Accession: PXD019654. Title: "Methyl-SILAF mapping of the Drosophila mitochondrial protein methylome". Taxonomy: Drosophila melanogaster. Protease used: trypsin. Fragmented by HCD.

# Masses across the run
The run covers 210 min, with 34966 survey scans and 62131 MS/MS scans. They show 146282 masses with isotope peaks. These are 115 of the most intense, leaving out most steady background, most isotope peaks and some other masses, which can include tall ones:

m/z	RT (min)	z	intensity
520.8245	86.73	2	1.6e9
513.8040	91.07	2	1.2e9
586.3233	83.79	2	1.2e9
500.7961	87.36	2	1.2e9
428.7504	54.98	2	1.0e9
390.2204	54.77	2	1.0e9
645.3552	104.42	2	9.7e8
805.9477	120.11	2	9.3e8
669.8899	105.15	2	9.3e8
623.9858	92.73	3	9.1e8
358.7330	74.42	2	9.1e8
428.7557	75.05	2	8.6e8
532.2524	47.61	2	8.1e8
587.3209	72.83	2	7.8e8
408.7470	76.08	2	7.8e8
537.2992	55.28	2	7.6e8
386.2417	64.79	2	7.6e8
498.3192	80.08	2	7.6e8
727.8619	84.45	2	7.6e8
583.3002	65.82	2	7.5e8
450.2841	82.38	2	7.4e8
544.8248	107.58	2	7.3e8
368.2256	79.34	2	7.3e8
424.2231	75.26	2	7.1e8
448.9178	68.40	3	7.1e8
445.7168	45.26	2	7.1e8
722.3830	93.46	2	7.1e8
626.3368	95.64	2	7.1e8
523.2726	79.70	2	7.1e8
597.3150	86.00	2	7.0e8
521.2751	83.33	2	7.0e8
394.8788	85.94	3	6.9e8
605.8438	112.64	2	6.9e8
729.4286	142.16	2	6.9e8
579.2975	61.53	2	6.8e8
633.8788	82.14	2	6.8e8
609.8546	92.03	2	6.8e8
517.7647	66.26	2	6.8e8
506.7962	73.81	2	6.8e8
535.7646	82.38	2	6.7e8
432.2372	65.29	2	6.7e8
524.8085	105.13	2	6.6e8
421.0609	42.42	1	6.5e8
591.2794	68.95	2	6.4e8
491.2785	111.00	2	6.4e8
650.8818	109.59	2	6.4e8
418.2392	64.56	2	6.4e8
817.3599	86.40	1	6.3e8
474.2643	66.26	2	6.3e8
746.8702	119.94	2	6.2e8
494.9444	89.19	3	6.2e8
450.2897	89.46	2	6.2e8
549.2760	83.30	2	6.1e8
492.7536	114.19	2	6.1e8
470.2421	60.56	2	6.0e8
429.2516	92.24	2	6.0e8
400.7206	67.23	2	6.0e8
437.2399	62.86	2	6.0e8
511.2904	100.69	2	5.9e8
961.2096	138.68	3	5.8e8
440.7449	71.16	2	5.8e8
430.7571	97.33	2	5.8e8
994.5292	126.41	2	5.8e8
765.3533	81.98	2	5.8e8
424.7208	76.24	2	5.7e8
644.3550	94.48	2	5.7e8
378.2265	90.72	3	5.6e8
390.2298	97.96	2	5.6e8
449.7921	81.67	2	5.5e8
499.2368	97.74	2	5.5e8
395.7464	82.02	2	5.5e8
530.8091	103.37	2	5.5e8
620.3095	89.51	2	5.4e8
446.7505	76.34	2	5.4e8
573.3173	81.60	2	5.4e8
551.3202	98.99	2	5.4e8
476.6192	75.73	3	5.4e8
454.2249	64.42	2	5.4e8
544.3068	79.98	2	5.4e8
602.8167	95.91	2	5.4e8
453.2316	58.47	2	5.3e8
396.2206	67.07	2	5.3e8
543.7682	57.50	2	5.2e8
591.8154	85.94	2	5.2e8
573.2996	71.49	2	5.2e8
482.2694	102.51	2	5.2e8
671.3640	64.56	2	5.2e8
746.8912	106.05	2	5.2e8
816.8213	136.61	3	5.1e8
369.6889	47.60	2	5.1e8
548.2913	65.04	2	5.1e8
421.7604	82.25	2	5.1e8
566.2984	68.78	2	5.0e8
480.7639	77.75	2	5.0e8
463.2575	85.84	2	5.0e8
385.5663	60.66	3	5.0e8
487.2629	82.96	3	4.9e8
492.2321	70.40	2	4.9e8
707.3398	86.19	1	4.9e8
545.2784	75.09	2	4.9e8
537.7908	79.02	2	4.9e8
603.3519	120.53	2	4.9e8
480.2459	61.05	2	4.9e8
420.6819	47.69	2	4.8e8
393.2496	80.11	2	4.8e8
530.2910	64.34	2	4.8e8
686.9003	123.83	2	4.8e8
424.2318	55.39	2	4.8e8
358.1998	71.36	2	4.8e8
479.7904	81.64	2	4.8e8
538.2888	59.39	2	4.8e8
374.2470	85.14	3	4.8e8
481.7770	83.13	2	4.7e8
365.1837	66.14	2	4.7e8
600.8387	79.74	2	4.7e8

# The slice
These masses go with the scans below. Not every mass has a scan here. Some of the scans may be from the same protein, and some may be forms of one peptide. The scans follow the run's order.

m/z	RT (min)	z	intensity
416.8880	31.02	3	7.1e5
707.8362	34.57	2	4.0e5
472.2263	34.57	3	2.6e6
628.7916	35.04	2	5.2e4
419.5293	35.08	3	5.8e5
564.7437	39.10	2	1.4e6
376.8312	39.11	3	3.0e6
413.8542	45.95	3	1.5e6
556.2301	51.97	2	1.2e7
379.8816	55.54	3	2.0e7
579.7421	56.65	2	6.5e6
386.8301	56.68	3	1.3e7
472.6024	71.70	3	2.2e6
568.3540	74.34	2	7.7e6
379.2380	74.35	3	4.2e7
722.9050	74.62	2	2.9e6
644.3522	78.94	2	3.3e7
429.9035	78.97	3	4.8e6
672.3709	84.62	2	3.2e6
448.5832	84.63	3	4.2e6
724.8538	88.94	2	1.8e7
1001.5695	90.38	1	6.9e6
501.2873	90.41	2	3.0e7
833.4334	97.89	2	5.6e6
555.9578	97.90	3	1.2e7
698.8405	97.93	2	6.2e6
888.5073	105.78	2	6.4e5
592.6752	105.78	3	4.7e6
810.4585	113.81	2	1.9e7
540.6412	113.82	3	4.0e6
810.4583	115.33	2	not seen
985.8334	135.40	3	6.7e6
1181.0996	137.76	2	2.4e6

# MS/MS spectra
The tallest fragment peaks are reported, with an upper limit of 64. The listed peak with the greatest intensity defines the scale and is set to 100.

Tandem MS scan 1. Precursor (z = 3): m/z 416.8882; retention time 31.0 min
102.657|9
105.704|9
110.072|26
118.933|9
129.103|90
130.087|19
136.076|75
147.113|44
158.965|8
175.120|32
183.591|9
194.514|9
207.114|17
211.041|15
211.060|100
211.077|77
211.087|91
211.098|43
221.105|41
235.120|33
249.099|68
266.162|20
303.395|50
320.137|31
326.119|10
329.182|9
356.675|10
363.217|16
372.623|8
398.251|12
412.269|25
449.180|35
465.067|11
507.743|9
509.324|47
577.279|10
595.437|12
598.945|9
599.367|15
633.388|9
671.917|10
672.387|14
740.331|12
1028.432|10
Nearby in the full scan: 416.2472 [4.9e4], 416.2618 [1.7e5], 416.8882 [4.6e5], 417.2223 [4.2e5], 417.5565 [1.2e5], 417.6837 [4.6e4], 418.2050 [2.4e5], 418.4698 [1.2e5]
First choice: [Gln->pyro-Glu]-QHAEKYPHKK (prob. 99%)
From: 5-formyltetrahydrofolate cyclo-ligase (CG34424-RA, H9XQB1)
Marked peaks: 110.072 immonium H; 129.103 y1-H2O; 130.087 y1-NH3; 136.076 immonium Y; 147.113 y1; 221.105 a2; 249.099 b2; 320.137 b3; 329.182 int(AEK); 363.217 int(PHK); 412.269 y3; 449.180 b4; 509.324 y4; 577.279 b5; 672.387 y5

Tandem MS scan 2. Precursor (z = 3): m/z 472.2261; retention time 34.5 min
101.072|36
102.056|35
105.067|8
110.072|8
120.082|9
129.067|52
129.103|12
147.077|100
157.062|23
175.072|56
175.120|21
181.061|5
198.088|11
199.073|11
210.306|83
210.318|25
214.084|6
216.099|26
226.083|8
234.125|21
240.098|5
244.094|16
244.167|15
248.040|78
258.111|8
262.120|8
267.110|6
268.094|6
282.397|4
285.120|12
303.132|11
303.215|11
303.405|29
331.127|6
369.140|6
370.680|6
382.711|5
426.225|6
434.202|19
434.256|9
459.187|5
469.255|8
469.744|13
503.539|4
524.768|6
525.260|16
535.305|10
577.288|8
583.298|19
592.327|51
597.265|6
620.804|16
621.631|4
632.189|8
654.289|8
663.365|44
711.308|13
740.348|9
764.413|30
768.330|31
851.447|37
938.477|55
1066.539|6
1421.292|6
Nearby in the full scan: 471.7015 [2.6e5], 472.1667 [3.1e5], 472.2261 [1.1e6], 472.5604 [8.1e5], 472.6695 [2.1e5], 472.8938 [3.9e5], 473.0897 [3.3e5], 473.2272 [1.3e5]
First choice: SSSSQSSTAGTMKR (prob. 99%)
From: Dehydrogenase/reductase 4 (Dhrs4, Q9VRJ4)
Marked peaks: 101.072 immonium Q; 129.067 int(AG); 147.077 a2; 157.062 b2-H2O; 175.072 b2; 175.120 y1; 198.088 int(SQ-H2O); 216.099 int(SQ); 244.094 b3-H2O; 285.120 int(SSQ-H2O); 303.132 int(SSQ); 303.215 y2; 331.127 b4-H2O; 382.711 y7++; 426.225 y8++; 434.256 y3; 459.187 b5-H2O; 469.744 y9++; 524.768 y10-H2O++; 525.260 y10-NH3++; 535.305 y4; 577.288 y11++; 592.327 y5; 620.804 y12++; 663.365 y6; 764.413 y7; 851.447 y8; 938.477 y9; 1066.539 y10

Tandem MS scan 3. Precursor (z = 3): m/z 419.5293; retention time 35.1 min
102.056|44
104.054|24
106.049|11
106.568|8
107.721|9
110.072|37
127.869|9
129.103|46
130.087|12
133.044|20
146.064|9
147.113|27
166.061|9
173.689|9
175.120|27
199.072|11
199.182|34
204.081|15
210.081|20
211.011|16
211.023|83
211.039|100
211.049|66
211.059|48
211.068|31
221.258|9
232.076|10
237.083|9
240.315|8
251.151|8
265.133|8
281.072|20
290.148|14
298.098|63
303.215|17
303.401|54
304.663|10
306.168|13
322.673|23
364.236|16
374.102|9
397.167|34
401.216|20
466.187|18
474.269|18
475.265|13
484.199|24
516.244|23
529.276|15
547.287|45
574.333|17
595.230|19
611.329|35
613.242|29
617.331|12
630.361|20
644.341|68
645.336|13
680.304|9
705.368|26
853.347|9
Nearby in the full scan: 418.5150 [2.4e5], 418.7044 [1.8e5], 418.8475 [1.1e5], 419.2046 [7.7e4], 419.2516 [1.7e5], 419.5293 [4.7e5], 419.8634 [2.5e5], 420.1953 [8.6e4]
First choice: C[Carbamidomethyl]HVSEPEDRK (prob. 99%)
From: Dehydrogenase/reductase 4 (Dhrs4, Q9VRJ4)
Marked peaks: 102.056 immonium E; 110.072 immonium H; 129.103 y1-H2O; 130.087 y1-NH3; 133.044 a1; 147.113 y1; 298.098 b2; 303.215 y2; 322.673 y5++; 397.167 b3; 401.216 y3-NH3; 466.187 b4-H2O; 484.199 b4; 529.276 y4-H2O; 547.287 y4; 595.230 b5-H2O; 613.242 b5; 644.341 y5

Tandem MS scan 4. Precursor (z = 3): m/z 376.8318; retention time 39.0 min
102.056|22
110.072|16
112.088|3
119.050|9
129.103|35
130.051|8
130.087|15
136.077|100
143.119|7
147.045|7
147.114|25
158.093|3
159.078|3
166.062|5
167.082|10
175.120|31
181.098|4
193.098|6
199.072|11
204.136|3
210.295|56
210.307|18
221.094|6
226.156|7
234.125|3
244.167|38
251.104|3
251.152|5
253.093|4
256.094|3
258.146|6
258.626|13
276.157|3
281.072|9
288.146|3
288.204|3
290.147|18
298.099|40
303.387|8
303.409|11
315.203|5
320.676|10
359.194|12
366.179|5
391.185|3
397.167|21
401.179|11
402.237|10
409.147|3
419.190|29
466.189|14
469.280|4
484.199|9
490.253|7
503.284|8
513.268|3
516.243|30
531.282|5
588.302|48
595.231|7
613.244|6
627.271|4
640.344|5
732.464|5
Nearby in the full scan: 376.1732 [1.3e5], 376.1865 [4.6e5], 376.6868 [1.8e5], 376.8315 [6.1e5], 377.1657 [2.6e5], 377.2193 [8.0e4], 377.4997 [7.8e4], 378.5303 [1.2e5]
Relative to scan 3, this peptide measures about 128.09 Da lighter. The peaks in common include that scan's b2, b3, b4 and b5. Moved by the same mass, divided by the ion's charge: scan 3's y2 to 175.120 (y1 here), y4 to 419.190 (y3 here), y5 to 516.243 (y4 here), y5++ to 258.626 (y4++ here).
First choice: C[Carbamidomethyl]HVSEPEDR (prob. 99%)
From: Dehydrogenase/reductase 4 (Dhrs4, Q9VRJ4)
Marked peaks: 102.056 immonium E; 110.072 immonium H; 112.088 immonium R-NH3; 158.093 y1-NH3; 175.120 y1; 258.626 y4++; 290.147 y2; 298.099 b2; 397.167 b3; 401.179 y3-H2O; 419.190 y3; 466.189 b4-H2O; 484.199 b4; 516.243 y4; 595.231 b5-H2O; 613.244 b5; 627.271 y5-H2O
Apparently also in the isolation window: YGESAPK/2 at m/z 376.19, with 147.114 y1; 221.094 b2; 244.167 y2; 315.203 y3; 402.237 y4; 531.282 y5; 588.302 y6

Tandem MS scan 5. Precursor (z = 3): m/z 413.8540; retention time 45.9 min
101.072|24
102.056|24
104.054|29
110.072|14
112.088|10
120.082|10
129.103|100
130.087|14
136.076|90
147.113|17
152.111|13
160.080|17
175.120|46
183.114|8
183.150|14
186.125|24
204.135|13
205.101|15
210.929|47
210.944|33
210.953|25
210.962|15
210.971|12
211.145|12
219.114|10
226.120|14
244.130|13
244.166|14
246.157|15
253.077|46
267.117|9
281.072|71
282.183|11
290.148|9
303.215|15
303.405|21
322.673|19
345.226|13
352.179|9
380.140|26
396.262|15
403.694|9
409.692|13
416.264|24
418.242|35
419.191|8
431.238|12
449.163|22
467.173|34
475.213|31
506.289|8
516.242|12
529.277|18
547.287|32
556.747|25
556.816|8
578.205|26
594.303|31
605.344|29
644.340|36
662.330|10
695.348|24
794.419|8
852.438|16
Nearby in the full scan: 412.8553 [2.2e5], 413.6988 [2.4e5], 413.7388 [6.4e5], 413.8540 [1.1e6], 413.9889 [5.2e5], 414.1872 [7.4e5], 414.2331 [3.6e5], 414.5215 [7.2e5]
Against scan 3, the neutral mass is about 17.03 Da lighter. Shared peaks include that scan's y1, y2, y4, y5 and y5++. Shifted by that mass: scan 3's b2 to 281.072, b3 to 380.140, b4 to 467.173.
First choice: C[Pyro-carbamidomethyl]HVSEPEDRK (prob. 75%)
From: Dehydrogenase/reductase 4 (Dhrs4, Q9VRJ4), if the peptide is right
Marked peaks: 102.056 immonium E; 110.072 immonium H; 112.088 immonium R-NH3; 129.103 y1-H2O; 130.087 y1-NH3; 147.113 y1; 152.111 y2++; 253.077 a2; 281.072 b2; 303.215 y2; 322.673 y5++; 380.140 b3; 418.242 y3; 449.163 b4-H2O; 467.173 b4; 529.277 y4-H2O; 547.287 y4; 578.205 b5-H2O; 644.340 y5

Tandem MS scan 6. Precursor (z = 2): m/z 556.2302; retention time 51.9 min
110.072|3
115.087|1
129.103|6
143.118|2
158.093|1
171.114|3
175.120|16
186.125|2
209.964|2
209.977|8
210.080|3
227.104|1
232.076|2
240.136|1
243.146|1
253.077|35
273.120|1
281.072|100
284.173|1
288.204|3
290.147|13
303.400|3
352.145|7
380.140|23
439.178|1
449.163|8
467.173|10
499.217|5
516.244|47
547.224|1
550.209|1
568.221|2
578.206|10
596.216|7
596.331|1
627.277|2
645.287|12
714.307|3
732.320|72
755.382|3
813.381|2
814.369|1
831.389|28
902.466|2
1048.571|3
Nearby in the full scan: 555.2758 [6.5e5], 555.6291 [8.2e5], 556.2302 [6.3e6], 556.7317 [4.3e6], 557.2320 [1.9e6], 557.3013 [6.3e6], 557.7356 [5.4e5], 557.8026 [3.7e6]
Compared with scan 4, this peptide measures about 17.03 Da lighter. Recurring here: that scan's y1, y2 and y4. Shifted by that mass: scan 4's b2 to 281.072, b3 to 380.140, b4 to 467.173, b5 to 596.216.
First choice: C[Pyro-carbamidomethyl]HVSEPEDR (prob. 75%)
From: Dehydrogenase/reductase 4 (Dhrs4, Q9VRJ4), if the peptide is right
Marked peaks: 110.072 immonium H; 158.093 y1-NH3; 175.120 y1; 227.104 int(EP); 253.077 a2; 273.120 y2-NH3; 281.072 b2; 290.147 y2; 352.145 a3; 380.140 b3; 439.178 a4; 449.163 b4-H2O; 467.173 b4; 499.217 y4-NH3; 516.244 y4; 547.224 precursor-H2O++; 568.221 a5; 578.206 b5-H2O; 596.216 b5; 627.277 y5-H2O; 645.287 y5; 714.307 y6-H2O; 732.320 y6; 813.381 y7-H2O; 814.369 y7-NH3; 831.389 y7

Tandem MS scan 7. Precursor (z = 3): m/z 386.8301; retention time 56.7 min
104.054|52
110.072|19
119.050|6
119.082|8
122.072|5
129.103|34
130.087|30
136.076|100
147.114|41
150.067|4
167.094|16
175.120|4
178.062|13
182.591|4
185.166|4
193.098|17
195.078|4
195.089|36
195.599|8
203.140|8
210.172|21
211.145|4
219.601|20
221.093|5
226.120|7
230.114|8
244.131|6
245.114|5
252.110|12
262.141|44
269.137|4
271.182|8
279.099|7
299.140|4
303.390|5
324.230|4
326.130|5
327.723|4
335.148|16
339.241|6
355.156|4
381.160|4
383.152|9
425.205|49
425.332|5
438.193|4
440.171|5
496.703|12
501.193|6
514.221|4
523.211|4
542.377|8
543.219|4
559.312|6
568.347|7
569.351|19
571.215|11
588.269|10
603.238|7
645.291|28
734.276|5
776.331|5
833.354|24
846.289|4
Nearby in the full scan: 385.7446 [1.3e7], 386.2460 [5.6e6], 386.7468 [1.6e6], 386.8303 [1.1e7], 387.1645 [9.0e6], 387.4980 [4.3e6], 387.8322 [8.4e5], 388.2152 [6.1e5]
First choice: MGHGMGYYDK (prob. 99%)
From: 5-formyltetrahydrofolate cyclo-ligase (CG34424-RA, H9XQB1)
Marked peaks: 104.054 immonium M; 110.072 immonium H; 129.103 y1-H2O; 130.087 y1-NH3; 136.076 immonium Y; 147.114 y1; 167.094 int(GH-CO); 193.098 int(GY-CO); 195.089 int(GH); 221.093 int(GY); 244.131 y2-H2O; 245.114 y2-NH3; 252.110 int(GHG); 262.141 y2; 279.099 int(YD); 326.130 b3; 355.156 a4; 383.152 b4; 425.205 y3; 440.171 b8-H2O++; 514.221 y9++; 543.219 a6; 571.215 b6; 588.269 y4; 645.291 y5; 734.276 b7; 776.331 y6; 833.354 y7

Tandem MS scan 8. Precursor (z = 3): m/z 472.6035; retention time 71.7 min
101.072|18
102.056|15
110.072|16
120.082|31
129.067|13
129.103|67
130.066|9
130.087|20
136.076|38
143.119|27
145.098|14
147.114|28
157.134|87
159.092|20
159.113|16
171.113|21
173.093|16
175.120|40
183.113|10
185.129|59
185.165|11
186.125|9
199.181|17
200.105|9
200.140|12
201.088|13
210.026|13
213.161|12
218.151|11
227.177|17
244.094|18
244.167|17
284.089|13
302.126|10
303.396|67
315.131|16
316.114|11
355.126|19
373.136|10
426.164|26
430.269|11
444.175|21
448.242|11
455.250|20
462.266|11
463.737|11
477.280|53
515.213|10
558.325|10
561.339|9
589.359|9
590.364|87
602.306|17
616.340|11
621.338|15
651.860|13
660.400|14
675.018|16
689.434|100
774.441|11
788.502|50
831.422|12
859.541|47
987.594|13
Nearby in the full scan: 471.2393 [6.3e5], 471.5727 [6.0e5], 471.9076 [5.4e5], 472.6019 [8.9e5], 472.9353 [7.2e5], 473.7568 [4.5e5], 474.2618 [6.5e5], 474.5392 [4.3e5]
First choice: LAEDGAAVVISSRK (prob. 99%)
From: Dehydrogenase/reductase 4 (Dhrs4, Q9VRJ4)
Marked peaks: 102.056 immonium E; 129.103 y1-H2O; 130.087 y1-NH3; 147.114 y1; 157.134 a2; 185.129 b2; 200.105 int(GAA); 244.094 int(DGA); 315.131 int(DGAA); 316.114 int(AED); 373.136 int(AEDG); 477.280 y4; 590.364 y5; 616.340 y12++; 651.860 y13++; 689.434 y6; 788.502 y7; 859.541 y8; 987.594 y10

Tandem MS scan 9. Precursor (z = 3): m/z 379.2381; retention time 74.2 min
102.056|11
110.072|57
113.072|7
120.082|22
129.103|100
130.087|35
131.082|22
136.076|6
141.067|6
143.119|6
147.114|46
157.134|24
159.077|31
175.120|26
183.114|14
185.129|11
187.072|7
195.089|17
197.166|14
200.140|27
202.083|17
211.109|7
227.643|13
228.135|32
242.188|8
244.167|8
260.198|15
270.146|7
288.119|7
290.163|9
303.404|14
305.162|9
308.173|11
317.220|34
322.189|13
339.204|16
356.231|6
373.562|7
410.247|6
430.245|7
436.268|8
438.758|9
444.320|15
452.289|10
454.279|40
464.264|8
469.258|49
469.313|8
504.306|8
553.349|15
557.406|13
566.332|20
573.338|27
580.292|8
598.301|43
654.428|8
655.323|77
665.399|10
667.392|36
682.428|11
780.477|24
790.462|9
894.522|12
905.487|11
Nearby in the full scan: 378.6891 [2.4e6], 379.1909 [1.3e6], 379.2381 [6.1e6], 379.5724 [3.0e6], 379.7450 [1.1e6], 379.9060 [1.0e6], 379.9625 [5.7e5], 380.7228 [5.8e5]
First choice: KLNLNVHGLK (prob. 99%)
From: Dehydrogenase/reductase 4 (Dhrs4, Q9VRJ4)
Marked peaks: 110.072 immonium H; 129.103 y1-H2O; 130.087 y1-NH3; 147.114 y1; 227.643 y4++; 242.188 b2; 260.198 y2; 308.173 int(HGL); 317.220 y3; 339.204 b3-NH3; 356.231 b3; 373.562 precursor-NH3+++; 410.247 b7++; 430.245 b8-NH3++; 436.268 y4-H2O; 438.758 b8++; 452.289 b4-NH3; 454.279 y4; 464.264 int(LNVH); 469.313 b4; 504.306 y9++; 553.349 y5; 566.332 b5-NH3; 665.399 b6-NH3; 667.392 y6; 682.428 b6; 780.477 y7; 894.522 y8

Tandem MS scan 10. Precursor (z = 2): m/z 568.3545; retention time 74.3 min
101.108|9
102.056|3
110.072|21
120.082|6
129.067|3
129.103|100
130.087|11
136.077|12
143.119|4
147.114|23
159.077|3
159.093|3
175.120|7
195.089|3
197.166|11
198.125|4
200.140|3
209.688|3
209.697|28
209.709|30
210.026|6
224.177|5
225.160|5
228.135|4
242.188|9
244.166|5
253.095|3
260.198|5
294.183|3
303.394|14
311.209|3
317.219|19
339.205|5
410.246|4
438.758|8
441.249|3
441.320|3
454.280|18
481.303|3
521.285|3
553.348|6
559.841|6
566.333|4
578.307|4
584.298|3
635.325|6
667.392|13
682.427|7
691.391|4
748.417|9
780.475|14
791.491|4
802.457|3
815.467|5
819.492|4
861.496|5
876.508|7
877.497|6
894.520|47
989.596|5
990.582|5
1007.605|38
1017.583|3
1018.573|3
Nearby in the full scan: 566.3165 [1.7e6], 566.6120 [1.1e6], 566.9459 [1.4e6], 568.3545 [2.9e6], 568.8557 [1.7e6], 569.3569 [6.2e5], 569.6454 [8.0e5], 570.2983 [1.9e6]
Same neutral mass as scan 9, at another charge and at about the same time. Recurring here: scan 9's y1, y2, y3, y4, y5, y6, y7 and y8.
First choice: KLNLNVHGLK (prob. 99%)
From: Dehydrogenase/reductase 4 (Dhrs4, Q9VRJ4)
Marked peaks: 101.108 a1; 110.072 immonium H; 129.103 y1-H2O; 130.087 y1-NH3; 147.114 y1; 195.089 int(HG); 200.140 int(LN-CO); 224.177 b2-H2O; 225.160 b2-NH3; 228.135 int(LN); 242.188 b2; 260.198 y2; 317.219 y3; 339.205 b3-NH3; 410.246 b7++; 438.758 b8++; 441.249 int(NLNV); 454.280 y4; 553.348 y5; 559.841 precursor-NH3++; 566.333 b5-NH3; 667.392 y6; 682.427 b6; 780.475 y7; 791.491 a7; 802.457 b7-NH3; 819.492 b7; 876.508 b8; 877.497 y8-NH3; 894.520 y8; 989.596 b9; 990.582 y9-NH3; 1007.605 y9

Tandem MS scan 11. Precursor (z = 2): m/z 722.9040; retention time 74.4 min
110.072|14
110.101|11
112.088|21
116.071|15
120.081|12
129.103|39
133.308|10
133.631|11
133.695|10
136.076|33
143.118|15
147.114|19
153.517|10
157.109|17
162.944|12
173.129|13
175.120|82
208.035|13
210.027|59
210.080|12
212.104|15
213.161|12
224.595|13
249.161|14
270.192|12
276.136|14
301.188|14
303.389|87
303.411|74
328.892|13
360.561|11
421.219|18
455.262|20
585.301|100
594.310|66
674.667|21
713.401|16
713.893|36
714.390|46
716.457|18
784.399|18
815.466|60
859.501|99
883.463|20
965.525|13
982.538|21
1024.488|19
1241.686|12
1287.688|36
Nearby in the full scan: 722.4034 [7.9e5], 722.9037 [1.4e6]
First choice: RLAEDGAAVVISSR selected as M+1 (prob. 99%)
From: Dehydrogenase/reductase 4 (Dhrs4, Q9VRJ4)
Marked peaks: 112.088 immonium R-NH3; 157.109 y1-H2O; 175.120 y1; 270.192 b2; 585.301 b5; 713.401 precursor-H2O++; 713.893 precursor-NH3++; 714.390 precursor-NH3++ isotope; 784.399 b8; 859.501 y9; 883.463 b9; 982.538 b10; 1287.688 y13

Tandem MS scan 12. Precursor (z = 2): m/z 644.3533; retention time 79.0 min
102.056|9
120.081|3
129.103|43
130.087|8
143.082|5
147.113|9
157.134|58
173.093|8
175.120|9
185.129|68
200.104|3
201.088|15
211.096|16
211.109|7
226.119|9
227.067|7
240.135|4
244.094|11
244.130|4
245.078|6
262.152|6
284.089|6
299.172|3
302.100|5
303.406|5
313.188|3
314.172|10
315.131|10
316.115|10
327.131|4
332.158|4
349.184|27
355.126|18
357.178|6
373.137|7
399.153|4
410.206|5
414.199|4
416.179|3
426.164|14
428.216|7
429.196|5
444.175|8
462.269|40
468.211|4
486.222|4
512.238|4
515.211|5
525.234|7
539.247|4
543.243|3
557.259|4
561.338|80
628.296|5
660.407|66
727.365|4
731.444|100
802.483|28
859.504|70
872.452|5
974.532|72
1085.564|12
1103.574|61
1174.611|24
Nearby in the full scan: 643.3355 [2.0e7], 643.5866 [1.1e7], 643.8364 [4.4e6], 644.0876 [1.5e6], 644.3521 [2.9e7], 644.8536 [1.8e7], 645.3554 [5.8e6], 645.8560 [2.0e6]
Against scan 8, this peptide measures about 128.10 Da lighter. The peaks in common include that scan's b2. Moved by the same mass: that scan's y4 to 349.184 (y3 here), y5 to 462.269 (y4 here), y6 to 561.338 (y5 here), y7 to 660.407 (y6 here), y8 to 731.444 (y7 here).
First choice: LAEDGAAVVISSR (prob. 99%)
From: Dehydrogenase/reductase 4 (Dhrs4, Q9VRJ4)
Marked peaks: 102.056 immonium E; 143.082 int(AA); 157.134 a2; 173.093 int(AE-CO); 175.120 y1; 185.129 b2; 200.104 int(GAA); 201.088 int(AE); 227.067 int(ED-H2O); 244.094 int(DGA); 245.078 int(ED); 262.152 y2; 284.089 int(EDG-H2O); 299.172 int(GAAV); 302.100 int(EDG); 314.172 b3; 315.131 int(DGAA); 316.115 int(AED); 332.158 y3-NH3; 349.184 y3; 373.137 int(AEDG); 429.196 b4; 462.269 y4; 468.211 b5-H2O; 486.222 b5; 539.247 b6-H2O; 557.259 b6; 561.338 y5; 628.296 b7; 660.407 y6; 727.365 b8; 731.444 y7; 802.483 y8; 859.504 y9; 974.532 y10; 1085.564 y11-H2O; 1103.574 y11; 1174.611 y12

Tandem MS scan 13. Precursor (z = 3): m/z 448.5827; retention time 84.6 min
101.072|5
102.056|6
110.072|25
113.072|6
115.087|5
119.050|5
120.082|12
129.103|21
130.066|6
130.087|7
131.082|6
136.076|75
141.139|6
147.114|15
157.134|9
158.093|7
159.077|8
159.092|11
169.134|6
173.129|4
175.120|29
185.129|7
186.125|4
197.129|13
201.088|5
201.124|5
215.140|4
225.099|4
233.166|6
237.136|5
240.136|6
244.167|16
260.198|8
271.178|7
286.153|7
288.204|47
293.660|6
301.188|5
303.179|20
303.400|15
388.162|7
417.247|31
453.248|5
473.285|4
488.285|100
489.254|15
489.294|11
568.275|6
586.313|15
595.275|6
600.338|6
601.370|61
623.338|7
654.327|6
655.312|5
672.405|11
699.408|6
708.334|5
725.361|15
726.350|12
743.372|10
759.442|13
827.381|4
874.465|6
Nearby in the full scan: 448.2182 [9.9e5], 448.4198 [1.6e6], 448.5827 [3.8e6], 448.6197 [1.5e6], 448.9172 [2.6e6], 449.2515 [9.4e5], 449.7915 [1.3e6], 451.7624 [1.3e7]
First choice: QKNVDSALAELR (prob. 99%)
From: Dehydrogenase/reductase 4 (Dhrs4, Q9VRJ4)
Marked peaks: 101.072 a1; 102.056 immonium E; 131.082 int(SA-CO); 157.134 int(AL-CO); 158.093 y1-NH3; 159.077 int(SA); 175.120 y1; 185.129 int(AL); 201.088 int(AE); 240.136 b2-NH3; 271.178 y2-NH3; 288.204 y2; 301.188 y5++; 417.247 y3; 453.248 b4-NH3; 488.285 y4; 568.275 b5-NH3; 601.370 y5; 654.327 b6-H2O; 655.312 b6-NH3; 672.405 y6; 725.361 b7-H2O; 726.350 b7-NH3; 743.372 b7; 759.442 y7; 874.465 y8

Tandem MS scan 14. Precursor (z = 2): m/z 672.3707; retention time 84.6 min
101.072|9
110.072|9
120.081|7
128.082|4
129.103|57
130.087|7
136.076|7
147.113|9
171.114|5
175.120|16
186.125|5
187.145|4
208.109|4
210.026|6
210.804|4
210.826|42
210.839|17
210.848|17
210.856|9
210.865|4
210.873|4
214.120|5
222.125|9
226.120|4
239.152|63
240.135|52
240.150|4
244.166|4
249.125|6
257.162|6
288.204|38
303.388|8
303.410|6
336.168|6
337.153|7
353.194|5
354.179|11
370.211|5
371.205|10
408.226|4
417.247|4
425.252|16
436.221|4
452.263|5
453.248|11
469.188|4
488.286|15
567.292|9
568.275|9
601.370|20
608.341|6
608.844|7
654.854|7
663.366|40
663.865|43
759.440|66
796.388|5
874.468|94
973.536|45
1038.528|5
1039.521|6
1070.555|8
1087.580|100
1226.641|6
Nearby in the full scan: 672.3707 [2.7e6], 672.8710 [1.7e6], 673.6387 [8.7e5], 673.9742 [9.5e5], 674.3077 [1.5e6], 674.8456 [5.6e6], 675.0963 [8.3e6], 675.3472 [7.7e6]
Same neutral mass as scan 13, at another charge and at about the same time. Recurring here: that scan's y1, y2, y3, y4, y5, y7 and y8.
First choice: QKNVDSALAELR (prob. 99%)
From: Dehydrogenase/reductase 4 (Dhrs4, Q9VRJ4)
Marked peaks: 101.072 a1; 175.120 y1; 186.125 int(NV-CO); 214.120 int(NV); 239.152 b2-H2O; 240.135 b2-NH3; 257.162 b2; 288.204 y2; 353.194 b3-H2O; 354.179 b3-NH3; 371.205 b3; 417.247 y3; 452.263 b4-H2O; 453.248 b4-NH3; 488.286 y4; 567.292 b5-H2O; 568.275 b5-NH3; 601.370 y5; 608.341 y11++; 608.844 y11++ isotope; 663.366 precursor-H2O++; 663.865 precursor-H2O++ isotope; 759.440 y7; 874.468 y8; 973.536 y9; 1038.528 b10-H2O; 1070.555 y10-NH3; 1087.580 y10

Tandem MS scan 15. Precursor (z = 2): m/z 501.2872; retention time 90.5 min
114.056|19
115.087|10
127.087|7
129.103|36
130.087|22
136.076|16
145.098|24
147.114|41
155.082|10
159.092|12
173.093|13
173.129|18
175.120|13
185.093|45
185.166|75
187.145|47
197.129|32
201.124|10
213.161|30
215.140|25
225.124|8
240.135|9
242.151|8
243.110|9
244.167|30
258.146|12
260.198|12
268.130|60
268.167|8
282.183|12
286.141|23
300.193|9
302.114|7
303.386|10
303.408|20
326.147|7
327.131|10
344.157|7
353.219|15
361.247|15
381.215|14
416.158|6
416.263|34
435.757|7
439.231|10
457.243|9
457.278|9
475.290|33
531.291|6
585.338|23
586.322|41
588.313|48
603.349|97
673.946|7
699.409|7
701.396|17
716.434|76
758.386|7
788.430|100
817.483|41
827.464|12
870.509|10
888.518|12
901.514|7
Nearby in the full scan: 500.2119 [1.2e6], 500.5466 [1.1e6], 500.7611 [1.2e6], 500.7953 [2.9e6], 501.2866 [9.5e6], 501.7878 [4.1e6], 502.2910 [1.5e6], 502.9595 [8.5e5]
First choice: [Acetyl]-AATIQNTLK (prob. 99%)
From: 5-formyltetrahydrofolate cyclo-ligase (CG34424-RA, H9XQB1)
Marked peaks: 114.056 b1; 129.103 y1-H2O; 130.087 y1-NH3; 145.098 int(AT-CO); 147.114 y1; 155.082 int(AT-H2O); 173.093 int(AT); 185.093 b2; 187.145 int(TI-CO); 197.129 int(TI-H2O); 215.140 int(TI); 242.151 int(IQ); 243.110 int(QN); 258.146 a3; 260.198 y2; 268.130 b3-H2O; 286.141 b3; 326.147 int(QNT-H2O); 344.157 int(QNT); 361.247 y3; 381.215 b4-H2O; 435.757 y8-H2O++; 457.243 int(TIQN); 457.278 y4-H2O; 475.290 y4; 585.338 y5-H2O; 586.322 y5-NH3; 603.349 y5; 699.409 y6-NH3; 716.434 y6; 817.483 y7; 870.509 y8-H2O; 888.518 y8

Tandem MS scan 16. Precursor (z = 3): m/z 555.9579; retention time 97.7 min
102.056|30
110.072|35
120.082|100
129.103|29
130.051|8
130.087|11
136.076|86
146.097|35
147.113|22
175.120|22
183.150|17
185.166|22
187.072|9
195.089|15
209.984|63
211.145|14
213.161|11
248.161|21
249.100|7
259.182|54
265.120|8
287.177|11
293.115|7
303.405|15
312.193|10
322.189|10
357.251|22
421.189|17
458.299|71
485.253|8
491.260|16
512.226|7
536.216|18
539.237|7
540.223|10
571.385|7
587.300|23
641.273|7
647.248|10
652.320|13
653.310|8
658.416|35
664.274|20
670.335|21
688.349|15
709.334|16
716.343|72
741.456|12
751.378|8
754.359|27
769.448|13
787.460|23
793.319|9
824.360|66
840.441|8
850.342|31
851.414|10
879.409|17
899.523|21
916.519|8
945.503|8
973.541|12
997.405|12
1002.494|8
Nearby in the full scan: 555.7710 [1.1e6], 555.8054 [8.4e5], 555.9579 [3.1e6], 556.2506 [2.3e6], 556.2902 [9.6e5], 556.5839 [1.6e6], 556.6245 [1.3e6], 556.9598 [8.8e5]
First choice: LRGMEEYESLPLTK (prob. 99%)
From: 5-formyltetrahydrofolate cyclo-ligase (CG34424-RA, H9XQB1)
Marked peaks: 102.056 immonium E; 129.103 y1-H2O; 130.087 y1-NH3; 136.076 immonium Y; 147.113 y1; 248.161 y2; 312.193 int(PLT); 458.299 y4; 539.237 b9-H2O++; 571.385 y5; 587.300 b5; 653.310 b11++; 658.416 y6; 670.335 y11++; 688.349 a6; 716.343 b6; 751.378 b13-H2O++; 769.448 y7-H2O; 787.460 y7; 879.409 b7
Apparently also in the isolation window: HGLDSMLPIK/2 at m/z 555.80, with 195.089 b2; 357.251 y3; 641.273 b6; 754.359 b7; 851.414 b8; 916.519 y8; 973.541 y9

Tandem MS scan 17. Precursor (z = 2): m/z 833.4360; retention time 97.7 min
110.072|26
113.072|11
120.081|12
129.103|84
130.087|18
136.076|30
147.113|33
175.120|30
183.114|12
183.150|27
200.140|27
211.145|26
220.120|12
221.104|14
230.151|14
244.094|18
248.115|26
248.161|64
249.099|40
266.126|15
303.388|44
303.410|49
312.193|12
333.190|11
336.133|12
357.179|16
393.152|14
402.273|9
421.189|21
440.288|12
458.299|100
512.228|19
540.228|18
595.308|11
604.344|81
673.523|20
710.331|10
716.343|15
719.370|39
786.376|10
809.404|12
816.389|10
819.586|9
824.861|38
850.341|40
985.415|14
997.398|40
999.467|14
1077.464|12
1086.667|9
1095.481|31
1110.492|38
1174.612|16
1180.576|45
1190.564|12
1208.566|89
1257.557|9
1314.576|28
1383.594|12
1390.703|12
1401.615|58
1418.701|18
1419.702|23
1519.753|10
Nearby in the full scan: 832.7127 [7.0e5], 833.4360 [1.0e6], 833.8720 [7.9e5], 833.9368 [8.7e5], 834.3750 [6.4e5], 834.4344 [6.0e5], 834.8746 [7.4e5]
The same neutral mass as scan 16, at another charge and at about the same time. The peaks in common include scan 16's b6, y1, y2 and y4.
First choice: LRGMEEYESLPLTK (prob. 90%)
From: 5-formyltetrahydrofolate cyclo-ligase (CG34424-RA, H9XQB1)
Marked peaks: 129.103 y1-H2O; 130.087 y1-NH3; 136.076 immonium Y; 147.113 y1; 230.151 y2-H2O; 248.161 y2; 312.193 int(PLT); 440.288 y4-H2O; 458.299 y4; 716.343 b6; 1077.464 b9-H2O; 1095.481 b9; 1180.576 a10; 1190.564 b10-H2O; 1208.566 b10; 1390.703 a12; 1418.701 b12; 1419.702 b12 isotope; 1519.753 b13

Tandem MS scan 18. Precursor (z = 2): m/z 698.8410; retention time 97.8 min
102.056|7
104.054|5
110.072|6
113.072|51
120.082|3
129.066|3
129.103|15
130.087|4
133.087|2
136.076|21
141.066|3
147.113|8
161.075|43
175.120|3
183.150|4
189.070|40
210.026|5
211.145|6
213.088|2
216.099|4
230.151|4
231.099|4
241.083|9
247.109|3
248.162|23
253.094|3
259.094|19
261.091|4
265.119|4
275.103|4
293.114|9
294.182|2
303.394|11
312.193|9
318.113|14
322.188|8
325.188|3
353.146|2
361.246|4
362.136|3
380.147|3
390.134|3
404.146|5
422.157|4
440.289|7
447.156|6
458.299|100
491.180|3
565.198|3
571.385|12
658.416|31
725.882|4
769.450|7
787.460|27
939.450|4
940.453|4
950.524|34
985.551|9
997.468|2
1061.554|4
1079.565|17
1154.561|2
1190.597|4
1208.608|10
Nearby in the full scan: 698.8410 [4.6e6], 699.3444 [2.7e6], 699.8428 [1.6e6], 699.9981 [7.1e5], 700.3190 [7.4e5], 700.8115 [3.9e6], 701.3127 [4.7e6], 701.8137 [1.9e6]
Relative to scan 16, this peptide measures about 269.18 Da lighter. Shared peaks include that scan's y1, y2, y4, y5, y6 and y7. Moved by the same mass: scan 16's b5 to 318.113 (b3 here), b6 to 447.156 (b4 here).
First choice: GMEEYESLPLTK (prob. 99%)
From: 5-formyltetrahydrofolate cyclo-ligase (CG34424-RA, H9XQB1)
Marked peaks: 102.056 immonium E; 104.054 immonium M; 129.103 y1-H2O; 130.087 y1-NH3; 136.076 immonium Y; 147.113 y1; 161.075 a2; 183.150 int(LP-CO); 189.070 b2; 211.145 int(LP); 230.151 y2-H2O; 231.099 int(EE-CO); 241.083 int(EE-H2O); 248.162 y2; 259.094 int(EE); 261.091 int(ME); 265.119 int(EY-CO); 275.103 int(EY-H2O); 293.114 int(EY); 294.182 int(PLT-H2O); 312.193 int(PLT); 318.113 b3; 361.246 y3; 362.136 int(YES-H2O); 380.147 int(YES); 390.134 int(MEE); 404.146 int(EEY-H2O); 422.157 int(EEY); 440.289 y4-H2O; 447.156 b4; 458.299 y4; 571.385 y5; 658.416 y6; 769.450 y7-H2O; 787.460 y7; 950.524 y8; 1061.554 y9-H2O; 1079.565 y9; 1190.597 y10-H2O; 1208.608 y10

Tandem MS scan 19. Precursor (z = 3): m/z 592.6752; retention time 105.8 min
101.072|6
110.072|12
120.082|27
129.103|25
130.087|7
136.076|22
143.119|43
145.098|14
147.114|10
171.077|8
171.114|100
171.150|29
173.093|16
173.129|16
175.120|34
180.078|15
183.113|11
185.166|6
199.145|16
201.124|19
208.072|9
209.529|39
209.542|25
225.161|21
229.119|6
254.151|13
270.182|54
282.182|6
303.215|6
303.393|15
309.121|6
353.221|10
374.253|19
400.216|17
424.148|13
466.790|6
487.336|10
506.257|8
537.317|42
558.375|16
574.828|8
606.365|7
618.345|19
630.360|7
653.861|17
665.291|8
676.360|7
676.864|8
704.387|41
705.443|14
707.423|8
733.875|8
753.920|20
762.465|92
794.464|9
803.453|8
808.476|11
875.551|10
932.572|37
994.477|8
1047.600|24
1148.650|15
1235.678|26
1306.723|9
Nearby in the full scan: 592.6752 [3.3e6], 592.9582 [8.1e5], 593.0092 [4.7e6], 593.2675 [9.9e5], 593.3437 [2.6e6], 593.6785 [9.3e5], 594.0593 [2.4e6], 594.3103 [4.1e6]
First choice: VAVVTASTDGIGFAIAKR (prob. 99%)
From: Dehydrogenase/reductase 4 (Dhrs4, Q9VRJ4)
Marked peaks: 120.082 immonium F; 143.119 a2; 145.098 int(TA-CO); 171.114 b2; 171.150 int(VV-CO); 173.093 int(TA); 173.129 int(VT-CO); 175.120 y1; 183.113 int(VT-H2O); 199.145 int(VV); 201.124 int(VT); 270.182 b3; 303.215 y2; 374.253 y3; 466.790 y9++; 487.336 y4; 558.375 y5; 574.828 y11++; 618.345 y12++; 653.861 y13++; 704.387 y14++; 705.443 y6; 753.920 y15++; 762.465 y7; 803.453 y16++; 875.551 y8; 932.572 y9; 1047.600 y10; 1148.650 y11; 1235.678 y12; 1306.723 y13

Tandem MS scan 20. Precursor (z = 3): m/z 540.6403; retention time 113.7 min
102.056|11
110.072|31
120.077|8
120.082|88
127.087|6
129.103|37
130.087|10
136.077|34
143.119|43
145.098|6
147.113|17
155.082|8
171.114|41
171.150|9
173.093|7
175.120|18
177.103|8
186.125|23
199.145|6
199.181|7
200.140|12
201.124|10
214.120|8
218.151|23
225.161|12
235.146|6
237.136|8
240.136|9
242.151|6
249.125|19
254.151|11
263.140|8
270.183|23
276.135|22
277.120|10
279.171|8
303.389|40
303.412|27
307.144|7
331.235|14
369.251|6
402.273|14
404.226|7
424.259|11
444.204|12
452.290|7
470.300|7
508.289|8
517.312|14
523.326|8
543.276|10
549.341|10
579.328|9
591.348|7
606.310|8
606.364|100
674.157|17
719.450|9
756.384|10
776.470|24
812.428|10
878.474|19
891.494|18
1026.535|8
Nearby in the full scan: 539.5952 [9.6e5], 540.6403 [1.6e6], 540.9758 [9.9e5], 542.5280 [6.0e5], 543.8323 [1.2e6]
Compared with scan 19, this peptide measures about 156.10 Da lighter. Shared peaks include scan 19's b2 and b3. Moved by the same mass: scan 19's y2 to 147.113 (y1 here), y3 to 218.151 (y2 here), y4 to 331.235 (y3 here), y5 to 402.273 (y4 here), y6 to 549.341 (y5 here).
First choice: VAVVTASTDGIGFAIAK (prob. 99%)
From: Dehydrogenase/reductase 4 (Dhrs4, Q9VRJ4)
Marked peaks: 120.082 immonium F; 129.103 y1-H2O; 130.087 y1-NH3; 143.119 a2; 145.098 int(TA-CO); 147.113 y1; 155.082 int(TA-H2O); 171.114 b2; 171.150 int(VV-CO); 173.093 int(TA); 199.145 int(VV); 200.140 y2-H2O; 201.124 y2-NH3; 218.151 y2; 270.183 b3; 276.135 int(GFA); 331.235 y3; 369.251 b4; 402.273 y4; 452.290 b5-H2O; 470.300 b5; 523.326 b6-H2O; 549.341 y5; 606.364 y6; 719.450 y7; 776.470 y8; 891.494 y9

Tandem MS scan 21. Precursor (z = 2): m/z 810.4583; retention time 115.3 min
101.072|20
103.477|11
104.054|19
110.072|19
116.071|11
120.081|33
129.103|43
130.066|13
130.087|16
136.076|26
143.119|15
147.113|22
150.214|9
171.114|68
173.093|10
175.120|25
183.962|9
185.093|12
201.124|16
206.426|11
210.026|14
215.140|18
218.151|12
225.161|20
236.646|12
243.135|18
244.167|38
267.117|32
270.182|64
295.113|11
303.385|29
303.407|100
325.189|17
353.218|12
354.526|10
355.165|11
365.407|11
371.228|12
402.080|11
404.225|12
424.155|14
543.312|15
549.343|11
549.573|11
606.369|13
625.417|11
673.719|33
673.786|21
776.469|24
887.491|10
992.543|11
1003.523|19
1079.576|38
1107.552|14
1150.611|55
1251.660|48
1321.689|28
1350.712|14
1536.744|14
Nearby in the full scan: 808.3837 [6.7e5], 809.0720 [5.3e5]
The same neutral mass as scan 20, at another charge, but 2 min later. Recurring here: that scan's b2, b3, y1, y2, y5, y6 and y8.
First choice: VAVVTASTDGIGFAIAK (prob. 99%)
From: Dehydrogenase/reductase 4 (Dhrs4, Q9VRJ4)
Marked peaks: 120.081 immonium F; 129.103 y1-H2O; 130.087 y1-NH3; 143.119 a2; 147.113 y1; 171.114 b2; 201.124 y2-NH3; 218.151 y2; 270.182 b3; 371.228 int(AVVT); 549.343 y5; 606.369 y6; 776.469 y8; 992.543 y10; 1079.576 y11; 1150.611 y12; 1251.660 y13

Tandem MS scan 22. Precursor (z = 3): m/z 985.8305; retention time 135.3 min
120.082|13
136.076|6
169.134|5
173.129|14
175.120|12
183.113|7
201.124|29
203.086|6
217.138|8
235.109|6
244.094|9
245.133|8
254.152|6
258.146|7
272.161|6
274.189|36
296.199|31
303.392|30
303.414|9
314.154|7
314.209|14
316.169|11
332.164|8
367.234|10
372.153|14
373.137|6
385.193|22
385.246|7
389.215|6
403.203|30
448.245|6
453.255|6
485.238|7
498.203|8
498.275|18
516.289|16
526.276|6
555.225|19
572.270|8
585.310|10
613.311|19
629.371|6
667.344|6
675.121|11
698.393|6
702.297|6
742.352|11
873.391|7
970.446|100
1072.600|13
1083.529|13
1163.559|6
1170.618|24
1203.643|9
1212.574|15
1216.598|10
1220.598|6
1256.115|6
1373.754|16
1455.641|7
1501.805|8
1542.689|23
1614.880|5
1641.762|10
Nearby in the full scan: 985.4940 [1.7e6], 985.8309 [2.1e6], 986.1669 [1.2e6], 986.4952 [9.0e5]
First choice: ISLMALSLNEQIVSNEELPMESHDVR selected as M+1 (prob. 90%) / ISLMALSLN[Deamidated]EQIVSNEELPMESHDVR (prob. 10%)
From: 5-formyltetrahydrofolate cyclo-ligase (CG34424-RA, H9XQB1)
Marked peaks, assuming the first: 173.129 a2; 175.120 y1; 183.113 b2-H2O; 201.124 b2; 203.086 int(MA); 217.138 int(LM-CO); 244.094 int(NE); 245.133 int(LM); 254.152 int(ALS-H2O); 272.161 int(ALS); 274.189 y2; 296.199 b3-H2O; 314.154 int(SLM-H2O); 314.209 b3; 316.169 int(LMA); 332.164 int(SLM); 372.153 int(NEQ); 373.137 int(NEE); 385.246 int(ALSL); 389.215 y3; 403.203 int(SLMA); 485.238 int(LNEQ); 498.275 b5-H2O; 516.289 b5; 526.276 y4; 613.311 y5; 629.371 b6; 698.393 b7-H2O; 742.352 y6; 873.391 y7; 970.446 y8; 1083.529 y9; 1163.559 y20++; 1212.574 y10; 1542.689 y13; 1641.762 y14

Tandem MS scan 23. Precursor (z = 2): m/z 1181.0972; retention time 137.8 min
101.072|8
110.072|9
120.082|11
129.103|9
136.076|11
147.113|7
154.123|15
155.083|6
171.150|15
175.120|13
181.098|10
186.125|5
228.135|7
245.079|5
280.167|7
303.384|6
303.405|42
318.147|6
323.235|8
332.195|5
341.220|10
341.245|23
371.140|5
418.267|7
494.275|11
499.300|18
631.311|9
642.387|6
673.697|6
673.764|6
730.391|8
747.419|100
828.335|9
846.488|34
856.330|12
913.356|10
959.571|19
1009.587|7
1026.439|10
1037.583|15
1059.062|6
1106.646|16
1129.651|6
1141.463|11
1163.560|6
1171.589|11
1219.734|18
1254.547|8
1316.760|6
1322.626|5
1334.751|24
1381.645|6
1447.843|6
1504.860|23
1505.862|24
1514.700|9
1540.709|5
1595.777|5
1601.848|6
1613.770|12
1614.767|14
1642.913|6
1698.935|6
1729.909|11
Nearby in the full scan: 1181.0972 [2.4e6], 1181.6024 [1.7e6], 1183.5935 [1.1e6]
First choice: EDAMTNGHGIDLFIVPGVAFTR selected as M+1 (prob. 99%)
From: 5-formyltetrahydrofolate cyclo-ligase (CG34424-RA, H9XQB1)
Marked peaks: 110.072 immonium H; 120.082 immonium F; 155.083 int(PG); 175.120 y1; 228.135 int(GVA); 245.079 b2; 494.275 y4; 730.391 y7-NH3; 747.419 y7; 828.335 a8; 846.488 y8; 856.330 b8; 913.356 b9; 959.571 y9; 1026.439 b10; 1106.646 y10; 1141.463 b11; 1171.589 precursor-H2O++; 1219.734 y11; 1254.547 b12; 1334.751 y12; 1447.843 y13; 1504.860 y14; 1505.862 y14 isotope; 1514.700 b14; 1613.770 b15; 1614.767 b15 isotope; 1698.935 y16

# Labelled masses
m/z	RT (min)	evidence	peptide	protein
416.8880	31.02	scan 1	[Gln->pyro-Glu]-QHAEKYPHKK	5-formyltetrahydrofolate cyclo-ligase (H9XQB1)
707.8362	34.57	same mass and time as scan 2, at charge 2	SSSSQSSTAGTMKR	Dhrs4
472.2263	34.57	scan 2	SSSSQSSTAGTMKR	Dhrs4
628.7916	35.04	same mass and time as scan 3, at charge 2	C[Carbamidomethyl]HVSEPEDRK	Dhrs4
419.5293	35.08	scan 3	C[Carbamidomethyl]HVSEPEDRK	Dhrs4
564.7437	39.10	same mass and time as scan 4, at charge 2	C[Carbamidomethyl]HVSEPEDR	Dhrs4
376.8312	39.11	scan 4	C[Carbamidomethyl]HVSEPEDR	Dhrs4
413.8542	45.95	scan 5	C[Pyro-carbamidomethyl]HVSEPEDRK (uncertain)	Dhrs4, if the peptide is right
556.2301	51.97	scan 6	C[Pyro-carbamidomethyl]HVSEPEDR (uncertain)	Dhrs4, if the peptide is right
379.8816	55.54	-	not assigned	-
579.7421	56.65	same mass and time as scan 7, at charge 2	MGHGMGYYDK	5-formyltetrahydrofolate cyclo-ligase (H9XQB1)
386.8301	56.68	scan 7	MGHGMGYYDK	5-formyltetrahydrofolate cyclo-ligase (H9XQB1)
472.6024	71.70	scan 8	LAEDGAAVVISSRK	Dhrs4
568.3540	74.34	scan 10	KLNLNVHGLK	Dhrs4
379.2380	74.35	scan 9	KLNLNVHGLK	Dhrs4
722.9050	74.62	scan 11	RLAEDGAAVVISSR selected as M+1	Dhrs4
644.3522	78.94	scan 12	LAEDGAAVVISSR	Dhrs4
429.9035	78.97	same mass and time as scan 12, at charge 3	LAEDGAAVVISSR	Dhrs4
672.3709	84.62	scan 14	QKNVDSALAELR	Dhrs4
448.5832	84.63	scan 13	QKNVDSALAELR	Dhrs4
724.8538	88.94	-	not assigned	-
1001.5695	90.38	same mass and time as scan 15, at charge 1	[Acetyl]-AATIQNTLK	5-formyltetrahydrofolate cyclo-ligase (H9XQB1)
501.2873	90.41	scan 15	[Acetyl]-AATIQNTLK	5-formyltetrahydrofolate cyclo-ligase (H9XQB1)
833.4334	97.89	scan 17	LRGMEEYESLPLTK	5-formyltetrahydrofolate cyclo-ligase (H9XQB1)
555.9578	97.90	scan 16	LRGMEEYESLPLTK	5-formyltetrahydrofolate cyclo-ligase (H9XQB1)
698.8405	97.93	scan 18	GMEEYESLPLTK	5-formyltetrahydrofolate cyclo-ligase (H9XQB1)
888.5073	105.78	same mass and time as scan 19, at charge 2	VAVVTASTDGIGFAIAKR	Dhrs4
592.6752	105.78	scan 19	VAVVTASTDGIGFAIAKR	Dhrs4
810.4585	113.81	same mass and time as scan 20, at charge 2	VAVVTASTDGIGFAIAK	Dhrs4
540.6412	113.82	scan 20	VAVVTASTDGIGFAIAK	Dhrs4
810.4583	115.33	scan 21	VAVVTASTDGIGFAIAK	Dhrs4
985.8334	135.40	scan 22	ISLMALSLNEQIVSNEELPMESHDVR selected as M+1	5-formyltetrahydrofolate cyclo-ligase (H9XQB1)
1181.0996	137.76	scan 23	EDAMTNGHGIDLFIVPGVAFTR selected as M+1	5-formyltetrahydrofolate cyclo-ligase (H9XQB1)

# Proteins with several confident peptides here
- Scans 1, 7, 15, 16, 17, 18, 22 and 23: 7 peptides of 5-formyltetrahydrofolate cyclo-ligase (CG34424-RA, H9XQB1). These scans cover residues 21-29, 112-125, 138-159, 164-173 and 177-212 of its 220 residues.
- Scans 2, 3, 4, 8, 9, 10, 11, 12, 13, 14, 19, 20 and 21: 10 peptides of Dehydrogenase/reductase 4 (Dhrs4, Q9VRJ4). These scans cover residues 55-68 and 73-136 of its 317 residues. Scans 5 and 6 may belong here too.